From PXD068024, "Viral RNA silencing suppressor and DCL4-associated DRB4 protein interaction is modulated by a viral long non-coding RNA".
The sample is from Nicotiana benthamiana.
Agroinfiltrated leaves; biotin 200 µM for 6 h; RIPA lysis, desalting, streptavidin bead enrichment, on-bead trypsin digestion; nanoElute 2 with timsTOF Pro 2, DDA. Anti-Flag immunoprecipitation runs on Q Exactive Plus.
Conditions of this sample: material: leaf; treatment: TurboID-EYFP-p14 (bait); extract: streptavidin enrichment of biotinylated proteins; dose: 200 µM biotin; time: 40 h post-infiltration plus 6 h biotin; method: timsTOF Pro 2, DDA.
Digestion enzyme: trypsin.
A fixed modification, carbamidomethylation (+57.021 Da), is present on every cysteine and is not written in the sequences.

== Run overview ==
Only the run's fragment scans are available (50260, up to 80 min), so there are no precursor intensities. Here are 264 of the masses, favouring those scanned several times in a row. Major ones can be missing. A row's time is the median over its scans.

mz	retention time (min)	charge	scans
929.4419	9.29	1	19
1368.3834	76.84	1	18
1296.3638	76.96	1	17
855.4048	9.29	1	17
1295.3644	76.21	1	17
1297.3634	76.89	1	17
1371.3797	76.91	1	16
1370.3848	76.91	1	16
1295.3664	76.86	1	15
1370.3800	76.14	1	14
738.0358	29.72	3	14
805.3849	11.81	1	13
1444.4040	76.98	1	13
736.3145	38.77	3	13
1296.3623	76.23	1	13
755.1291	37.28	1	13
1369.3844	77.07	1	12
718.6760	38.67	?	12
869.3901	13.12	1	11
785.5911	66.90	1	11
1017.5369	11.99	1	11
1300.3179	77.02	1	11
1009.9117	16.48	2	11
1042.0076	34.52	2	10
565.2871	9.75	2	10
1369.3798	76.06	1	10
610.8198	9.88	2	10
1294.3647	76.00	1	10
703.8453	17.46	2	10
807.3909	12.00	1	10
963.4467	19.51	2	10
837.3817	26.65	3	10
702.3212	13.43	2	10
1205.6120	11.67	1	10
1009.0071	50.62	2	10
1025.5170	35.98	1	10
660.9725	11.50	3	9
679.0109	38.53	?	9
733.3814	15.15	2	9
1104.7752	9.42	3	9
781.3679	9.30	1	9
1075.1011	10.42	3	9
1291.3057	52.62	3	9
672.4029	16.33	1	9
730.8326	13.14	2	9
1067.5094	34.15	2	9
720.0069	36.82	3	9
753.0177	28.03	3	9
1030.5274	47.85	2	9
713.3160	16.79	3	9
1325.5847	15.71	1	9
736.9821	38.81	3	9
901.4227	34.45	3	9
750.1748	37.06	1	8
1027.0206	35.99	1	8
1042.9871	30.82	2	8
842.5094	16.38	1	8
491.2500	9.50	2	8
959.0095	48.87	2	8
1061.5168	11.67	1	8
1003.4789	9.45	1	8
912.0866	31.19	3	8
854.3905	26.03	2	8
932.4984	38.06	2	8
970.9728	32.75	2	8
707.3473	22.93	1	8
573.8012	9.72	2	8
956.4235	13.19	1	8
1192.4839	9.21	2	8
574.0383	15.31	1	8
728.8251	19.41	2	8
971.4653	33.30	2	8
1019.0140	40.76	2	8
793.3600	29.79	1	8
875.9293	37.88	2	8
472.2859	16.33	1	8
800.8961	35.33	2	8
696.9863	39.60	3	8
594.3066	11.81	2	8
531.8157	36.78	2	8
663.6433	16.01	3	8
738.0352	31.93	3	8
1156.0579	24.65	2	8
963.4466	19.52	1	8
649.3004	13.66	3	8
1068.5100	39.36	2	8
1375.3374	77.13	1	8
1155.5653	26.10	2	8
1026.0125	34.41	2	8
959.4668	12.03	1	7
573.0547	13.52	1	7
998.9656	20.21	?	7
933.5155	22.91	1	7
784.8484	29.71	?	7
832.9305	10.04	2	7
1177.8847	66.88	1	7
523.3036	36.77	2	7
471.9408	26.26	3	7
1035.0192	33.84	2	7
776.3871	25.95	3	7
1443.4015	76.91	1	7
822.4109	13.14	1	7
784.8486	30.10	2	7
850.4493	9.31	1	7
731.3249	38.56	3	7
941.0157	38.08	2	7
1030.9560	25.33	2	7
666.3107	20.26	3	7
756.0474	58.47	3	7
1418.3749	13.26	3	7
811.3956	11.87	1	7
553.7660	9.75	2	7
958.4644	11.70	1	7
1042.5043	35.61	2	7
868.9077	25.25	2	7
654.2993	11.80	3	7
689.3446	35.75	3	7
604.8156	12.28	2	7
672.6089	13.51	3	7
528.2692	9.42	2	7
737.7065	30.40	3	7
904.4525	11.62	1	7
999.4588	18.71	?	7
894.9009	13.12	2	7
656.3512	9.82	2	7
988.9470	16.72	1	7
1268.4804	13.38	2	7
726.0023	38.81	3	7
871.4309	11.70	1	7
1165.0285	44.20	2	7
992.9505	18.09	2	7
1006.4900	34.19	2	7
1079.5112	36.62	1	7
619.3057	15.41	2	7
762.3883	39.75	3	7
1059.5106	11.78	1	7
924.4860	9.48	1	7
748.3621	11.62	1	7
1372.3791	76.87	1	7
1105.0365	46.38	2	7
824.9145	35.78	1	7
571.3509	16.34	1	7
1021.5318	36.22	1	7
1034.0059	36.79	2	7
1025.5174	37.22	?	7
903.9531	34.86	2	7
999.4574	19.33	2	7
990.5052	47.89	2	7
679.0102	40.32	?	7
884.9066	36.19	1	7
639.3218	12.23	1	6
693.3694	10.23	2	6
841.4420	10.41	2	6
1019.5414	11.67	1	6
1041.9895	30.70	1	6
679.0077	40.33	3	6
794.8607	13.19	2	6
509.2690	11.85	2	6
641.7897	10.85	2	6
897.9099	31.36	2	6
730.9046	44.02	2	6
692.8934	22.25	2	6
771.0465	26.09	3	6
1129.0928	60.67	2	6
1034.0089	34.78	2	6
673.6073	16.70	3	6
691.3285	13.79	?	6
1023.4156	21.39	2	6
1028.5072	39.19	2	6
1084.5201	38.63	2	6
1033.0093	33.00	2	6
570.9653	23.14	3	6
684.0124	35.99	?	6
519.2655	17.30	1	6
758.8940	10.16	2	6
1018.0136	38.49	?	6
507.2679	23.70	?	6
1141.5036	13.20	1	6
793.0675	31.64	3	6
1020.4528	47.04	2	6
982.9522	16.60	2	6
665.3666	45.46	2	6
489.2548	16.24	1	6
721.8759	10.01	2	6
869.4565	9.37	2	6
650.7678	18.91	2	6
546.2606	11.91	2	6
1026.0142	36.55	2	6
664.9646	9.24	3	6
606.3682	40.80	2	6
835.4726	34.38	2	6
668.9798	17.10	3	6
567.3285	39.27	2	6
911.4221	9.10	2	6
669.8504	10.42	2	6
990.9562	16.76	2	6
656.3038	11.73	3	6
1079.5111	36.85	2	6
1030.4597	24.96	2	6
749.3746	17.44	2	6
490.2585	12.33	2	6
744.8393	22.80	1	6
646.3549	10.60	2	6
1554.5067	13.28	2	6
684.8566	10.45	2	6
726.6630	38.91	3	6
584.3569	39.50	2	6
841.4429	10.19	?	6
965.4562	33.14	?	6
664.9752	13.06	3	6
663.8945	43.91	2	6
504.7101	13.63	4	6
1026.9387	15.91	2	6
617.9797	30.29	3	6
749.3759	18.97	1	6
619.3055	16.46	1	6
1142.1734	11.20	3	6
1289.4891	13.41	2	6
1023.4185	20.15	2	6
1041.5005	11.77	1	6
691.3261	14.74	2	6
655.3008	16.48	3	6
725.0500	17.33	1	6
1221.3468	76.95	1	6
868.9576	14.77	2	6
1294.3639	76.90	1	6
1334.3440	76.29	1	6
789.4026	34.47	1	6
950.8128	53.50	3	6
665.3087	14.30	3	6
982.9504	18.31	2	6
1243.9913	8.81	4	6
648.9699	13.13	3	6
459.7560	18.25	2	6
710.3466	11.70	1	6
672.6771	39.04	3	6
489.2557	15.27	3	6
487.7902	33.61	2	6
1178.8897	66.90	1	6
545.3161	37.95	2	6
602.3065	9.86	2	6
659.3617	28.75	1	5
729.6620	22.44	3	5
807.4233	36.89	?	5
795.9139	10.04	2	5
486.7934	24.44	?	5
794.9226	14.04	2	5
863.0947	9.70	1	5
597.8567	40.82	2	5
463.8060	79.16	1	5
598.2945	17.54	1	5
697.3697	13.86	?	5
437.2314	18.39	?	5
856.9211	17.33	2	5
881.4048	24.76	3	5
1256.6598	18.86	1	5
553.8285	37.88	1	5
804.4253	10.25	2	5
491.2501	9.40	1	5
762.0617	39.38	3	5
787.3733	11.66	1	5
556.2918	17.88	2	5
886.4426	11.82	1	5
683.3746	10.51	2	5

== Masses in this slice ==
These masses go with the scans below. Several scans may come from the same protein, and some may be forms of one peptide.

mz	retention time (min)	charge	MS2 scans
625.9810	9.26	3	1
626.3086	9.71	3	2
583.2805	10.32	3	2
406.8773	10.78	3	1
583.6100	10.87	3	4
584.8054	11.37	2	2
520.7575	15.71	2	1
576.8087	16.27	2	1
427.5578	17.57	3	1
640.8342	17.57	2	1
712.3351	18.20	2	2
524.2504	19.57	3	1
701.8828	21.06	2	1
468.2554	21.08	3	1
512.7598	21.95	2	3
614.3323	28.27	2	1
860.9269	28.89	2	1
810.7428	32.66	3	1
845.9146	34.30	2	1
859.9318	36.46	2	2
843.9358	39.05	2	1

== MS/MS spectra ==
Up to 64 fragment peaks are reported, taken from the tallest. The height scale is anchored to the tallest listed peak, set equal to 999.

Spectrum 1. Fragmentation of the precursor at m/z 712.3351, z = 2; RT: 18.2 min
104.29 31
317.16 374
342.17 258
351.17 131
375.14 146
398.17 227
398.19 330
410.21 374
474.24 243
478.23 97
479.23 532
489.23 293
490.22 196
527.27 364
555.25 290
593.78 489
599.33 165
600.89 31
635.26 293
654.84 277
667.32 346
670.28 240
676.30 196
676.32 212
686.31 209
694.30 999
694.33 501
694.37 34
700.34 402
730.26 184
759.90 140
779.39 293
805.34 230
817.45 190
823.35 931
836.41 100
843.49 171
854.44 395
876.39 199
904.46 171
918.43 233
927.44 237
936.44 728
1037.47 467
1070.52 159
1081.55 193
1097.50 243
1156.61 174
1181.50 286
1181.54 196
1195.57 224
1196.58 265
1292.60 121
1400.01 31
Matched peaks: 478.23 -> y4, 694.30 -> y6, 823.35 -> y7, 936.44 -> y8, 1037.47 -> y9, 1181.54 -> y11, 676.30 -> y6-18, 805.34 -> y7-18, 918.43 -> y8-18
Peptide: ELSGTLESEAEMK
Estimated confidence: 99%
Could also be: none
From: Uncharacterized protein LOC104210539 (LOC104210539, A0A1U7V696, Nicotiana sylvestris)

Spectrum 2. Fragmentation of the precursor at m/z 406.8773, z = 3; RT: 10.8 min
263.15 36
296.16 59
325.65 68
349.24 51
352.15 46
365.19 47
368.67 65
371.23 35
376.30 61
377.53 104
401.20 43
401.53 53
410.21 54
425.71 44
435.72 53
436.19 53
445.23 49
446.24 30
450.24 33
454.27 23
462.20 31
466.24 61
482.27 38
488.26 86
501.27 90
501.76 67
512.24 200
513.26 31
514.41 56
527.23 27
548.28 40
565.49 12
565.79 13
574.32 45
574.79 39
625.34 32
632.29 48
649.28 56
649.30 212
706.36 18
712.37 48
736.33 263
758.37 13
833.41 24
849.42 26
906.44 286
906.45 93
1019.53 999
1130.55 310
Matched peaks: 512.24 -> y4, 649.30 -> y5, 736.33 -> y6, 368.67 -> y6(2+), 849.42 -> y7, 906.44 -> y8, 1019.53 -> y9, 501.27 -> y9-18(2+), 501.76 -> y9-17(2+), 1130.55 -> y10-17, 565.79 -> y10-17(2+), 296.16 -> b3-17, 401.20 -> parent-17(3+), 371.23 -> internal LGLS
Peptide: AQLGLSHSYSR
Estimated confidence: 99%
Could also be: none
From: Nucleolar protein 56-like (LOC107763939, A0AC58TBR4, Nicotiana tabacum)

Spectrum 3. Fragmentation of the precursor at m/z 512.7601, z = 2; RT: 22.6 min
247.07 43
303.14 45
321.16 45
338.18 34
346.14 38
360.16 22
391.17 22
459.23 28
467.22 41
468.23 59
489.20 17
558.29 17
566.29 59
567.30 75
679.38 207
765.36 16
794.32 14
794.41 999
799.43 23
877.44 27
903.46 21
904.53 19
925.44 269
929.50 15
Matched peaks: 338.18 -> y2, 467.22 -> y3, 566.29 -> y4, 679.38 -> y5, 794.41 -> y6, 925.44 -> y7, 346.14 -> b3, 459.23 -> b4, 558.29 -> b5, 321.16 -> y2-17, 360.16 -> internal MDL
Peptide: VMDLVEYR
Estimated confidence: 99%
Could also be: none
From: Nucleolar protein 56-like (LOC107763939, A0AC58TBR4, Nicotiana tabacum)

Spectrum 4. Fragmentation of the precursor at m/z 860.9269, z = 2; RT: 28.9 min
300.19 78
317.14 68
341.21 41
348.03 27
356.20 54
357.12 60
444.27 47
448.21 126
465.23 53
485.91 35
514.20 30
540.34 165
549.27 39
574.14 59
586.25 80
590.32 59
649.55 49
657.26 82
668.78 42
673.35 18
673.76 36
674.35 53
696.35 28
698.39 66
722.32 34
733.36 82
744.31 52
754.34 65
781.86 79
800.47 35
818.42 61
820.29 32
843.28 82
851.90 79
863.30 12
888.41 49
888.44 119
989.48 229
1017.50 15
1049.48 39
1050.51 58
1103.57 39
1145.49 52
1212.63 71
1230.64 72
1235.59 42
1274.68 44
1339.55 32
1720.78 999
Matched peaks: no assignments
Peptide: not identified

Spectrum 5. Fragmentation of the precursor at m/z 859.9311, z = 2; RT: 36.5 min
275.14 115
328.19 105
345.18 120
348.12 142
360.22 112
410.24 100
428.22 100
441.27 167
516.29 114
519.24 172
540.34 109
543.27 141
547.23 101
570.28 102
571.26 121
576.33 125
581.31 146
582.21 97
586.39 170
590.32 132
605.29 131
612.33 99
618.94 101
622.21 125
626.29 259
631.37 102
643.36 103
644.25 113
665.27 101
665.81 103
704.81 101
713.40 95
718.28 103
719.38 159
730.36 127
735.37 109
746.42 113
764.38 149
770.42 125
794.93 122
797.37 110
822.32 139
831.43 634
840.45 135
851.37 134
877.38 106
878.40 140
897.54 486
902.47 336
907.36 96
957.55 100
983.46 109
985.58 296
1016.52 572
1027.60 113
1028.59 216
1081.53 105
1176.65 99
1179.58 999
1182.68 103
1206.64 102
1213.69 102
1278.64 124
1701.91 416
Matched peaks: 360.22 -> y3, 586.39 -> y5, 897.54 -> y8, 622.21 -> b6, 822.32 -> b8, 540.34 -> y10-18(2+), 718.28 -> b7-17
Peptide: ASM(+31.99)GQDLSPVDLINVK
Estimated confidence: 35%
Could also be: none
From: Nucleolar protein 56-like (LOC107763939, A0AC58TBR4, Nicotiana tabacum), if the peptide is right

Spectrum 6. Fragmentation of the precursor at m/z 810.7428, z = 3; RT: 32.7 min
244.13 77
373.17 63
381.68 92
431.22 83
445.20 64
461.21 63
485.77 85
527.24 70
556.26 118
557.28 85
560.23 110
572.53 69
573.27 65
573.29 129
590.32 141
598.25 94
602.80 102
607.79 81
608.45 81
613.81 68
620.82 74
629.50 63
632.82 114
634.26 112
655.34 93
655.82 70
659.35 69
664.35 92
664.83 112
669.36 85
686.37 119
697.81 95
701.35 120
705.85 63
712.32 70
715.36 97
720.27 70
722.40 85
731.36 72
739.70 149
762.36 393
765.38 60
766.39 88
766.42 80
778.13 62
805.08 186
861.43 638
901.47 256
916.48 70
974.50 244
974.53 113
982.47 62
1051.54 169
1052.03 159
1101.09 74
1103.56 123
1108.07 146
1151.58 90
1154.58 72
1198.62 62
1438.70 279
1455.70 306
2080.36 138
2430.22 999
Matched peaks: 590.32 -> y5, 762.36 -> y7, 381.68 -> y7(2+), 861.43 -> y8, 431.22 -> y8(2+), 974.53 -> y9, 1103.56 -> y10, 602.80 -> y11(2+), 659.35 -> y12(2+), 765.38 -> y14(2+), 1051.54 -> y19(2+), 1108.07 -> y20(2+), 901.47 -> b8, 557.28 -> b10(2+), 613.81 -> b11(2+), 573.29 -> y5-17, 373.17 -> y7-17(2+), 527.24 -> b5-18, 655.34 -> b12-18(2+), 655.82 -> b12-17(2+), 1438.70 -> b13-18, 805.08 -> parent-17(3+), 2430.22 -> parent, 244.13 -> internal DK, 445.20 -> internal LSED, 556.26 -> internal PDLTE
Peptide: SQLSEDKIPDLTEIVGDEDKAK
Estimated confidence: 90%
Could also be: none
From: Nucleolar protein 56-like (LOC107763939, A0AC58TBR4, Nicotiana tabacum)

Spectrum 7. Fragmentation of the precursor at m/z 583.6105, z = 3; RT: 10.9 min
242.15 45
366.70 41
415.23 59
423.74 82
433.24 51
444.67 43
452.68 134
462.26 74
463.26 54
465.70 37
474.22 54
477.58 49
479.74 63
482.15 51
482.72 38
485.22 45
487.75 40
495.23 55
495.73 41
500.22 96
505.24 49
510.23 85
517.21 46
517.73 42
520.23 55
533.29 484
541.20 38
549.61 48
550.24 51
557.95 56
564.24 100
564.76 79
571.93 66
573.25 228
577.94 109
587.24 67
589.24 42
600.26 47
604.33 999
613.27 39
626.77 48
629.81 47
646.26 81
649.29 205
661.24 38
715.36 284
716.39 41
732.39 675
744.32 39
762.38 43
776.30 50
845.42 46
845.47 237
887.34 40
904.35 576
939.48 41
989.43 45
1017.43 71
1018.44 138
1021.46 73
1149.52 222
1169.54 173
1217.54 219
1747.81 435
Matched peaks: 462.26 -> y4, 533.29 -> y5, 604.33 -> y6, 732.39 -> y7, 366.70 -> y7(2+), 845.47 -> y8, 487.75 -> y9(2+), 474.22 -> b4, 589.24 -> b5, 646.26 -> b6, 904.35 -> b8, 452.68 -> b8(2+), 1017.43 -> b9, 573.25 -> b10(2+), 715.36 -> y7-17, 500.22 -> b9-18(2+), 564.24 -> b10-18(2+), 600.26 -> b11-17(2+), 577.94 -> parent-17(3+), 242.15 -> internal LQ
Peptide: SKEEN(+0.98)GEELQAASEVK
Estimated confidence: 99%
Could also be: none
From: Nucleolar protein 56-like (LOC107763939, A0AC58TBR4, Nicotiana tabacum)

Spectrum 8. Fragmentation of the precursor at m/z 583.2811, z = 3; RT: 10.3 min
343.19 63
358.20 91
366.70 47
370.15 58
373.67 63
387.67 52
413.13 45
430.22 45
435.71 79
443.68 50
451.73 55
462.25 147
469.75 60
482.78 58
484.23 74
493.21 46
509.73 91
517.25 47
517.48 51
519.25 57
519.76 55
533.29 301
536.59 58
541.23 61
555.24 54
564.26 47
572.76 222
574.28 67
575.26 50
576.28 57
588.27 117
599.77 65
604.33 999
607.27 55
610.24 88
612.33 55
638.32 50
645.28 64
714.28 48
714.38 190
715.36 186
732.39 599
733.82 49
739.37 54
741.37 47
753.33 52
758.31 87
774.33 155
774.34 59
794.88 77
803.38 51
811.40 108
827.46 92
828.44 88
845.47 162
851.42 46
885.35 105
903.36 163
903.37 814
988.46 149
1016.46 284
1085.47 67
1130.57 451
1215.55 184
Compared with scan 7, this peptide measures about 0.99 Da lighter. Shared peaks include that scan's y4, y5, y6, y7, y7(2+) and y8. Shifted by that mass, divided by the ion's charge: that scan's b5 to 588.27, b6 to 645.28, b8 to 903.37, b9 to 1016.46, b10(2+) to 572.76.
Matched peaks: 462.25 -> y4, 533.29 -> y5, 604.33 -> y6, 732.39 -> y7, 366.70 -> y7(2+), 845.47 -> y8, 588.27 -> b5, 645.28 -> b6, 774.33 -> b7, 387.67 -> b7(2+), 903.37 -> b8, 1016.46 -> b9, 572.76 -> b10(2+), 1215.55 -> b11, 358.20 -> y3-17, 714.38 -> y7-18, 715.36 -> y7-17, 827.46 -> y8-18, 828.44 -> y8-17, 885.35 -> b8-18, 443.68 -> b8-17(2+), 599.77 -> b11-17(2+), 988.46 -> a9
Peptide: SKEENGEELQAASEVK
Estimated confidence: 99%
Could also be: none
From: Nucleolar protein 56-like (LOC107763939, A0AC58TBR4, Nicotiana tabacum)

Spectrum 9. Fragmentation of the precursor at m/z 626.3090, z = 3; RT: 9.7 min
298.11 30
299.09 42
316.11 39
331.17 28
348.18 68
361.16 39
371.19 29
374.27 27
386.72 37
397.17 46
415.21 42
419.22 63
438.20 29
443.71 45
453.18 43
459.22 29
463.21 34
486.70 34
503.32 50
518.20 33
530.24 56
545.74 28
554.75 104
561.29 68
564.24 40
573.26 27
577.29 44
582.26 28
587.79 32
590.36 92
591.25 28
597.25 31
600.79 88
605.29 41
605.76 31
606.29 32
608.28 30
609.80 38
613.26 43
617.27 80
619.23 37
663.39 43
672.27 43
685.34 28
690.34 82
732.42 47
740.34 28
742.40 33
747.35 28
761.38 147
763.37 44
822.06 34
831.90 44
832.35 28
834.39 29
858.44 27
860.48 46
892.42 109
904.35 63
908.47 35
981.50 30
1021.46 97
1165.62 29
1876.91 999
Compared with scan 7, this peptide measures about 128.10 Da heavier. Shared peaks include that scan's b8 and b10(2+). Moved by the same mass: scan 7's y4 to 590.36 (y5 here), y6 to 732.42 (y7 here), y7 to 860.48 (y8 here).
Matched peaks: 374.27 -> y3, 503.32 -> y4, 590.36 -> y5, 732.42 -> y7, 860.48 -> y8, 904.35 -> b8, 573.26 -> b10(2+), 564.24 -> b10-18(2+), 1876.91 -> parent
Peptide: SKEEN(+0.98)GEELQAASEVKK
Estimated confidence: 70%
Could also be: none
From: Nucleolar protein 56-like (LOC107763939, A0AC58TBR4, Nicotiana tabacum), if the peptide is right

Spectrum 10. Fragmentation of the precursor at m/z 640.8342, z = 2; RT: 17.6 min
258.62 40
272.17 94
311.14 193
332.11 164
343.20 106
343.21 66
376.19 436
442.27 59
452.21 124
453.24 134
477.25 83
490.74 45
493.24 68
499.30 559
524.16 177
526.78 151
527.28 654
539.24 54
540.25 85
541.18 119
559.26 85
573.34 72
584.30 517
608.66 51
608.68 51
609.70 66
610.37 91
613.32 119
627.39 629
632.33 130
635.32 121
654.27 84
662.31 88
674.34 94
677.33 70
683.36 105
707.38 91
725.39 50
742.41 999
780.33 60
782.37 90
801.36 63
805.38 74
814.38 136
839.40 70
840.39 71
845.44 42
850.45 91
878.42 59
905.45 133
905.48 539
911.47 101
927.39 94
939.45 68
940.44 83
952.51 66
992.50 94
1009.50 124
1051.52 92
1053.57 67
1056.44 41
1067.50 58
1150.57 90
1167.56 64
Matched peaks: 272.17 -> y2, 343.21 -> y3, 442.27 -> y4, 499.30 -> y5, 627.39 -> y6, 742.41 -> y7, 905.48 -> y8, 453.24 -> y8(2+), 526.78 -> y9(2+), 1167.56 -> y10, 584.30 -> y10(2+), 376.19 -> b3, 539.24 -> b4, 654.27 -> b5, 782.37 -> b6, 839.40 -> b7, 1009.50 -> b9, 610.37 -> y6-17, 725.39 -> y7-17, 1150.57 -> y10-17, 632.33 -> parent-17(2+)
Peptide: LDFYDKGVAPR
Estimated confidence: 99%
Could also be: none
From: Nucleolar protein 56-like (LOC107763939, A0AC58TBR4, Nicotiana tabacum)

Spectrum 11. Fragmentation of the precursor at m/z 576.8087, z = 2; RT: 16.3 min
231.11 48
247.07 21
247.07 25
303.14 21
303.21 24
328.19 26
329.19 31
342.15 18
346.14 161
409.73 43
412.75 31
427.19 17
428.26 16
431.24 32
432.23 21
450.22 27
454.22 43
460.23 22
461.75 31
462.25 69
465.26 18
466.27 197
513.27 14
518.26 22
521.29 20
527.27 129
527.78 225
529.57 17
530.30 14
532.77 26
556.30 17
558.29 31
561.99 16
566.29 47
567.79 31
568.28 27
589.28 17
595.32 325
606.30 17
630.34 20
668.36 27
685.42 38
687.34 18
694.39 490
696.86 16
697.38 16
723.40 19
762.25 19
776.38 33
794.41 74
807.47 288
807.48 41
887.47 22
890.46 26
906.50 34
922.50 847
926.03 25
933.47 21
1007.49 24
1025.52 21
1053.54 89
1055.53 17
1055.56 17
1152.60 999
Relative to scan 3, the neutral mass is about 128.10 Da heavier. The peaks in common include that scan's b3 and b5. Shifted by that mass: that scan's y2 to 466.27 (y3 here), y3 to 595.32 (y4 here), y4 to 694.39 (y5 here), y5 to 807.47 (y6 here), y6 to 922.50 (y7 here).
Matched peaks: 303.21 -> y2, 466.27 -> y3, 595.32 -> y4, 694.39 -> y5, 807.47 -> y6, 922.50 -> y7, 461.75 -> y7(2+), 1053.54 -> y8, 527.27 -> y8(2+), 231.11 -> b2, 346.14 -> b3, 558.29 -> b5, 687.34 -> b6, 518.26 -> y8-18(2+), 530.30 -> a5, 567.79 -> parent-18(2+), 1152.60 -> parent, 247.07 -> internal MD, 328.19 -> internal DLV
Peptide: VMDLVEYRK
Estimated confidence: 99%
Could also be: none
From: Nucleolar protein 56-like (LOC107763939, A0AC58TBR4, Nicotiana tabacum)

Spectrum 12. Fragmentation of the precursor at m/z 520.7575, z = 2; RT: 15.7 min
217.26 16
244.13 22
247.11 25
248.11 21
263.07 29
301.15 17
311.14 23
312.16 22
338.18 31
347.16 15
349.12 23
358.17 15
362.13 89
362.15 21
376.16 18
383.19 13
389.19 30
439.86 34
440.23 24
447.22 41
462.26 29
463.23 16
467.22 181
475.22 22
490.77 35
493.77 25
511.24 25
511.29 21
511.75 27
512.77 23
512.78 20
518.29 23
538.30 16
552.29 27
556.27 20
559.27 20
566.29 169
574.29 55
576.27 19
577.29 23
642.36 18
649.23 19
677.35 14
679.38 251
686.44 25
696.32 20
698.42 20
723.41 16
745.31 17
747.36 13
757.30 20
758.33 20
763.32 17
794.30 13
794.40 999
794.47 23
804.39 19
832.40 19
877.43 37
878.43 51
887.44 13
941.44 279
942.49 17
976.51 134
Compared with scan 3, this peptide measures about 15.99 Da heavier. The peaks in common include that scan's y2, y3, y4, y5 and y6. Moved by the same mass: scan 3's b3 to 362.13, b4 to 475.22, b5 to 574.29, y7 to 941.44.
Matched peaks: 338.18 -> y2, 467.22 -> y3, 566.29 -> y4, 679.38 -> y5, 794.40 -> y6, 941.44 -> y7, 247.11 -> b2, 362.13 -> b3, 475.22 -> b4, 574.29 -> b5, 389.19 -> y6-17(2+), 556.27 -> b5-18, 447.22 -> a4, 511.75 -> parent-18(2+), 263.07 -> internal M(+15.99)D
Peptide: VM(+15.99)DLVEYR
Estimated confidence: 99%
Could also be: none
From: Nucleolar protein 56-like (LOC107763939, A0AC58TBR4, Nicotiana tabacum)

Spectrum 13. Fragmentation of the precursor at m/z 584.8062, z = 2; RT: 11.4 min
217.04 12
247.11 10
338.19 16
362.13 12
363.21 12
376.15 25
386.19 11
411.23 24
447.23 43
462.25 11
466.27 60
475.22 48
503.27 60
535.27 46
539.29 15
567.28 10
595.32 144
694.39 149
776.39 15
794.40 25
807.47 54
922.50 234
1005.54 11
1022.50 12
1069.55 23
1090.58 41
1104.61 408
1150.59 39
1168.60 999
Compared with scan 11, the neutral mass is about 15.99 Da heavier. The peaks in common include scan 11's y3, y4, y5, y6 and y7. Shifted by that mass, divided by the ion's charge: that scan's b2 to 247.11, b3 to 362.13, y8 to 1069.55, y8(2+) to 535.27.
Matched peaks: 466.27 -> y3, 595.32 -> y4, 694.39 -> y5, 807.47 -> y6, 922.50 -> y7, 1069.55 -> y8, 535.27 -> y8(2+), 247.11 -> b2, 362.13 -> b3, 475.22 -> b4, 1022.50 -> b8, 1005.54 -> y8-64, 503.27 -> y8-64(2+), 447.23 -> a4, 1168.60 -> parent, 376.15 -> internal M(+15.99)DL
Peptide: VM(+15.99)DLVEYRK
Estimated confidence: 99%
Could also be: none
From: Nucleolar protein 56-like (LOC107763939, A0AC58TBR4, Nicotiana tabacum)

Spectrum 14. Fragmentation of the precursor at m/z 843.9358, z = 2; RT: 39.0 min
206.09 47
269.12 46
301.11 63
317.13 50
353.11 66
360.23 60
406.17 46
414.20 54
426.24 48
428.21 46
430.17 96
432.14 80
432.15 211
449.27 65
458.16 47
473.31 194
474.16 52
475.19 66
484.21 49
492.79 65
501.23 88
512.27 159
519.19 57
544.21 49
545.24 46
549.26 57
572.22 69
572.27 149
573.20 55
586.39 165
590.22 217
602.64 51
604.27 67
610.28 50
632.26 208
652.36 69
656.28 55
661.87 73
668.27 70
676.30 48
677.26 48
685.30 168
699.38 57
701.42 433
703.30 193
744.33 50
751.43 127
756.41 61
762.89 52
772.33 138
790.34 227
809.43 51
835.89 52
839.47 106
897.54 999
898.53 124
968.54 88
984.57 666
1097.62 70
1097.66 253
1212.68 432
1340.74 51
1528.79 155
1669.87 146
Matched peaks: 360.23 -> y3, 473.31 -> y4, 586.39 -> y5, 701.42 -> y6, 897.54 -> y8, 449.27 -> y8(2+), 984.57 -> y9, 492.79 -> y9(2+), 1097.66 -> y10, 1212.68 -> y11, 1340.74 -> y12, 699.38 -> y13(2+), 1528.79 -> y14, 475.19 -> b5, 590.22 -> b6, 703.30 -> b7, 790.34 -> b8, 661.87 -> y12-18(2+), 458.16 -> b5-17, 572.22 -> b6-18, 573.20 -> b6-17, 685.30 -> b7-18, 772.33 -> b8-18, 301.11 -> internal GQD, 317.13 -> internal MGQ, 414.20 -> internal GQDL, 652.36 -> internal PVDLIN
Peptide: ASMGQDLSPVDLINVK
Estimated confidence: 99%
Could also be: none
From: Nucleolar protein 56-like (LOC107763939, A0AC58TBR4, Nicotiana tabacum)

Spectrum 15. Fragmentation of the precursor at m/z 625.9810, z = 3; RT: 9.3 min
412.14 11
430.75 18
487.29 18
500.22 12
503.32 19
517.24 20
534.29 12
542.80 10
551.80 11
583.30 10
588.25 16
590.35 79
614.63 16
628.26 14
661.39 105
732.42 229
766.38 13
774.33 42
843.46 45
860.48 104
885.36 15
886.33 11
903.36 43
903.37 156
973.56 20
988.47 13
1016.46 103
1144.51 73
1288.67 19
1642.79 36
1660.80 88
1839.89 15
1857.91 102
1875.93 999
Against scan 8, this peptide measures about 128.10 Da heavier. The peaks in common include scan 8's b5, b7, b8 and b9. Moved by the same mass, divided by the ion's charge: that scan's y4 to 590.35 (y5 here), y5 to 661.39 (y6 here), y6 to 732.42 (y7 here), y7 to 860.48 (y8 here), y7(2+) to 430.75 (y8(2+) here).
Matched peaks: 503.32 -> y4, 590.35 -> y5, 661.39 -> y6, 732.42 -> y7, 860.48 -> y8, 430.75 -> y8(2+), 973.56 -> y9, 487.29 -> y9(2+), 551.80 -> y10(2+), 1288.67 -> y12, 766.38 -> y14(2+), 1660.80 -> y15, 588.25 -> b5, 774.33 -> b7, 903.37 -> b8, 1016.46 -> b9, 1144.51 -> b10, 843.46 -> y8-17, 542.80 -> y10-18(2+), 1642.79 -> y15-18, 628.26 -> b6-17, 885.36 -> b8-18, 886.33 -> b8-17, 500.22 -> b9-17(2+), 1875.93 -> parent
Peptide: SKEENGEELQAASEVKK
Estimated confidence: 99%
Could also be: none
From: Nucleolar protein 56-like (LOC107763939, A0AC58TBR4, Nicotiana tabacum)

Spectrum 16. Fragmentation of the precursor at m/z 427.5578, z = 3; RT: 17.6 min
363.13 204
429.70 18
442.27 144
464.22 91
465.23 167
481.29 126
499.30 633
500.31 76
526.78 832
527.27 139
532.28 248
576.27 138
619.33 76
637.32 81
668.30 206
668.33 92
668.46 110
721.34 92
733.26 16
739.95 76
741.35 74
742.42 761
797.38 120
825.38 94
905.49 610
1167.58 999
The same neutral mass as scan 10, in a different charge state and at about the same time. Recurring here: that scan's y4, y5, y7, y8, y9(2+) and y10.
Matched peaks: 442.27 -> y4, 499.30 -> y5, 742.42 -> y7, 905.49 -> y8, 526.78 -> y9(2+), 1167.58 -> y10
Peptide: LDFYDKGVAPR
Estimated confidence: 99%
Could also be: none
From: Nucleolar protein 56-like (LOC107763939, A0AC58TBR4, Nicotiana tabacum)

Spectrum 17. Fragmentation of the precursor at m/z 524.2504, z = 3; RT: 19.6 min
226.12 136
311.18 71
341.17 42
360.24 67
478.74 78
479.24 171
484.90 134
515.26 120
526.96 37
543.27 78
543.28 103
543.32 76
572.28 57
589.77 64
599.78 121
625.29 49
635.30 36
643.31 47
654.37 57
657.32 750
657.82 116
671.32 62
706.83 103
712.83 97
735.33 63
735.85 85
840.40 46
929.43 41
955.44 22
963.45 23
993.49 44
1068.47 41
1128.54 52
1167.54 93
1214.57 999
Matched peaks: 572.28 -> y4, 478.74 -> y7(2+), 543.27 -> y8(2+), 1214.57 -> y9, 657.32 -> y10(2+), 712.83 -> b11(2+), 1128.54 -> b9-18
Peptide: EQVEERLDFYDK
Estimated confidence: 95%
Could also be: none
From: Nucleolar protein 56-like (LOC107763939, A0AC58TBR4, Nicotiana tabacum)

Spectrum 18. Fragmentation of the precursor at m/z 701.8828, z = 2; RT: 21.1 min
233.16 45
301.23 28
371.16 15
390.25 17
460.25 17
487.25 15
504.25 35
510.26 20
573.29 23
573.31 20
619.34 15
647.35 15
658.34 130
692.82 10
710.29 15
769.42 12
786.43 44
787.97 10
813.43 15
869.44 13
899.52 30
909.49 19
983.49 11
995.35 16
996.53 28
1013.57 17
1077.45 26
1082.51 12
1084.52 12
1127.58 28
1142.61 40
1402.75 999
Matched peaks: 658.34 -> y6, 786.43 -> y7, 899.52 -> y8, 1013.57 -> y9, 1142.61 -> y10, 504.25 -> b4, 487.25 -> y4-17, 769.42 -> y7-17, 996.53 -> y9-17, 619.34 -> y11-18(2+), 233.16 -> a2
Peptide: FIENLKPGDLEK
Estimated confidence: 90%
Could also be: none
From: Nucleolar protein 56-like (LOC107763939, A0AC58TBR4, Nicotiana tabacum)

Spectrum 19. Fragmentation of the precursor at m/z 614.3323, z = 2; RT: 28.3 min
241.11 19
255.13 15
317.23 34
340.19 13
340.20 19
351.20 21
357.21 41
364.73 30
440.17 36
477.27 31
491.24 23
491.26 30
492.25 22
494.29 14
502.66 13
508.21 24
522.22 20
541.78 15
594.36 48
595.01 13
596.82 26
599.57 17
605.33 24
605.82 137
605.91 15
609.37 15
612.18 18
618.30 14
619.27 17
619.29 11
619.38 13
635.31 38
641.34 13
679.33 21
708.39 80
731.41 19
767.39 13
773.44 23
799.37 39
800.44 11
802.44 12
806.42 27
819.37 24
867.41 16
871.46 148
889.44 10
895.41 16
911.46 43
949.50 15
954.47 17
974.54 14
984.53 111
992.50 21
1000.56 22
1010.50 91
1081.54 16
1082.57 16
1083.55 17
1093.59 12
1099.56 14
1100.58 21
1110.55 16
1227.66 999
Matched peaks: 708.39 -> y6, 871.46 -> y7, 984.53 -> y8, 1099.56 -> y9, 357.21 -> b3, 635.31 -> b5, 911.46 -> b7, 1010.50 -> b8, 1081.54 -> b9, 541.78 -> y9-17(2+), 340.19 -> b3-17, 992.50 -> b8-18, 605.33 -> parent-18(2+), 605.82 -> parent-17(2+), 1227.66 -> parent
Peptide: KN(+0.98)LYDYLVAK
Estimated confidence: 98%
Could also be: none
From: Nucleolar protein 56-like (LOC107763939, A0AC58TBR4, Nicotiana tabacum)

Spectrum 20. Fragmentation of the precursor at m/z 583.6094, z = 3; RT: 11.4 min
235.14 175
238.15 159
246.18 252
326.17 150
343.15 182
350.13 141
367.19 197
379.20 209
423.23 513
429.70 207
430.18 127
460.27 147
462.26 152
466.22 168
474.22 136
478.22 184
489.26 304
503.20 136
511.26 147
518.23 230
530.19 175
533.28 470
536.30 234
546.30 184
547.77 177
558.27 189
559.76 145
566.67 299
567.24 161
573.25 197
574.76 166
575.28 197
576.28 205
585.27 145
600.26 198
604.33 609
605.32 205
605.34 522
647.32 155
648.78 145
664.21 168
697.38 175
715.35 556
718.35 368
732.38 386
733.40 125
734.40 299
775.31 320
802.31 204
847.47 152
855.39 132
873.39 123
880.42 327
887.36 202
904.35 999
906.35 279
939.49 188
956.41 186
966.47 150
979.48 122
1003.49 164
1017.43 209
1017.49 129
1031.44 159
The same precursor as scan 7. Recurring here: that scan's b4, b8, b9, b10(2+), y4, y5, y6 and y7.
Matched peaks: 246.18 -> y2, 462.26 -> y4, 533.28 -> y5, 604.33 -> y6, 732.38 -> y7, 423.23 -> y8(2+), 474.22 -> b4, 775.31 -> b7, 904.35 -> b8, 1017.43 -> b9, 573.25 -> b10(2+), 715.35 -> y7-17, 600.26 -> b11-17(2+)
Peptide: SKEEN(+0.98)GEELQAASEVK
Estimated confidence: 95%
Could also be: none
From: Nucleolar protein 56-like (LOC107763939, A0AC58TBR4, Nicotiana tabacum)

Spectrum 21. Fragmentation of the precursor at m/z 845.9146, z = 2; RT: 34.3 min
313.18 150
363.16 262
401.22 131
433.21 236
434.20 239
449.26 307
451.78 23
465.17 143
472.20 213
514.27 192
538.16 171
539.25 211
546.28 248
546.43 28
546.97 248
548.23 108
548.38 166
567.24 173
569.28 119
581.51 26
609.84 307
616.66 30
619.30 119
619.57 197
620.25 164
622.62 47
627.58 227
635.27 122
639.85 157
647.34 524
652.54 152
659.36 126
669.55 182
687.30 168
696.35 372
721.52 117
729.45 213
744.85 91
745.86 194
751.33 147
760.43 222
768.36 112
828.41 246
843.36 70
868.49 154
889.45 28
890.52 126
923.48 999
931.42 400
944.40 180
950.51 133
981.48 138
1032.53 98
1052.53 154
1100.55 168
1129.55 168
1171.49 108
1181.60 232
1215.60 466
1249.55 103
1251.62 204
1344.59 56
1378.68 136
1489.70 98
Matched peaks: 433.21 -> y3, 546.28 -> y4, 647.34 -> y5, 760.43 -> y6, 923.48 -> y7, 1052.53 -> y8, 1215.60 -> y9, 1378.68 -> y10, 313.18 -> b3, 768.36 -> b6, 931.42 -> b7, 1489.70 -> y11-17, 744.85 -> y11-18(2+), 751.33 -> b6-17
Peptide: LAQYYEYLTLEER
Estimated confidence: 99%
Could also be: none
From: AP complex subunit sigma (LOC104215742, A0A1U7VNJ2, Nicotiana sylvestris)

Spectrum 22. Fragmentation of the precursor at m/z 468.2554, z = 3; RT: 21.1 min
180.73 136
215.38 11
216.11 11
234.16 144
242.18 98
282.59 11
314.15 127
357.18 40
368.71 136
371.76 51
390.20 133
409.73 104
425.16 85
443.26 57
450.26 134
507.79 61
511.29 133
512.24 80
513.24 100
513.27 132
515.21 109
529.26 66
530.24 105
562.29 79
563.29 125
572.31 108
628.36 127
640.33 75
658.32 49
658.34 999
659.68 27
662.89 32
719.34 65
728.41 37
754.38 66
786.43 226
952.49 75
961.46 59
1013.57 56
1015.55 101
The same neutral mass as scan 18, at another charge and at about the same time. Recurring here: that scan's y6, y7 and y9.
Matched peaks: 658.34 -> y6, 786.43 -> y7, 1013.57 -> y9, 628.36 -> y11(2+), 390.20 -> b3, 450.26 -> b8(2+), 640.33 -> y6-18, 563.29 -> y10-17(2+), 728.41 -> b6-17, 357.18 -> internal IEN, 512.24 -> internal PGDLE
Peptide: FIENLKPGDLEK
Estimated confidence: 90%
Could also be: none
From: Nucleolar protein 56-like (LOC107763939, A0AC58TBR4, Nicotiana tabacum)

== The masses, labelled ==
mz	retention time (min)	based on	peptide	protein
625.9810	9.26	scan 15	SKEENGEELQAASEVKK	Nucleolar protein 56-like (A0AC58TBR4)
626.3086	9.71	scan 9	SKEEN(+0.98)GEELQAASEVKK (uncertain)	Nucleolar protein 56-like (A0AC58TBR4), if the peptide is right
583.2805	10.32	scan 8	SKEENGEELQAASEVK	Nucleolar protein 56-like (A0AC58TBR4)
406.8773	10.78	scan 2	AQLGLSHSYSR	Nucleolar protein 56-like (A0AC58TBR4)
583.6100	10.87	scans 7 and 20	SKEEN(+0.98)GEELQAASEVK	Nucleolar protein 56-like (A0AC58TBR4)
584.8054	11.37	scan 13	VM(+15.99)DLVEYRK	Nucleolar protein 56-like (A0AC58TBR4)
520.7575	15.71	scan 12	VM(+15.99)DLVEYR	Nucleolar protein 56-like (A0AC58TBR4)
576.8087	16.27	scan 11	VMDLVEYRK	Nucleolar protein 56-like (A0AC58TBR4)
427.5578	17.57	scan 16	LDFYDKGVAPR	Nucleolar protein 56-like (A0AC58TBR4)
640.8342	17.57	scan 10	LDFYDKGVAPR	Nucleolar protein 56-like (A0AC58TBR4)
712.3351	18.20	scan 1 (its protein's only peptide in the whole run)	ELSGTLESEAEMK	Uncharacterized protein LOC104210539 (A0A1U7V696) (rests on one peptide)
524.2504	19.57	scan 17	EQVEERLDFYDK	Nucleolar protein 56-like (A0AC58TBR4)
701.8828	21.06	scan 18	FIENLKPGDLEK	Nucleolar protein 56-like (A0AC58TBR4)
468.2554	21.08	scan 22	FIENLKPGDLEK	Nucleolar protein 56-like (A0AC58TBR4)
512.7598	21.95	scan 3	VMDLVEYR	Nucleolar protein 56-like (A0AC58TBR4)
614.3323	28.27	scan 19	KN(+0.98)LYDYLVAK	Nucleolar protein 56-like (A0AC58TBR4)
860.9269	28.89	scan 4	not assigned	-
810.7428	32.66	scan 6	SQLSEDKIPDLTEIVGDEDKAK	Nucleolar protein 56-like (A0AC58TBR4)
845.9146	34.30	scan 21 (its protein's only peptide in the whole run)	LAQYYEYLTLEER	AP complex subunit sigma (A0A1U7VNJ2) (rests on one peptide)
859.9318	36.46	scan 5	ASM(+31.99)GQDLSPVDLINVK (only a guess)	Nucleolar protein 56-like (A0AC58TBR4), if the peptide is right
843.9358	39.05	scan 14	ASMGQDLSPVDLINVK	Nucleolar protein 56-like (A0AC58TBR4)

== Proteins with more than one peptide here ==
- Scans 2, 3, 6, 7, 8, 10, 11, 12, 13, 14, 15, 16, 17, 18, 19, 20 and 22: 11 peptides of Nucleolar protein 56-like (LOC107763939, A0AC58TBR4, Nicotiana tabacum). These scans cover residues 135-157, 224-245, 253-268, 274-291, 402-418 and 519-535 of its 546 residues. Scans 5 and 9 may belong here too.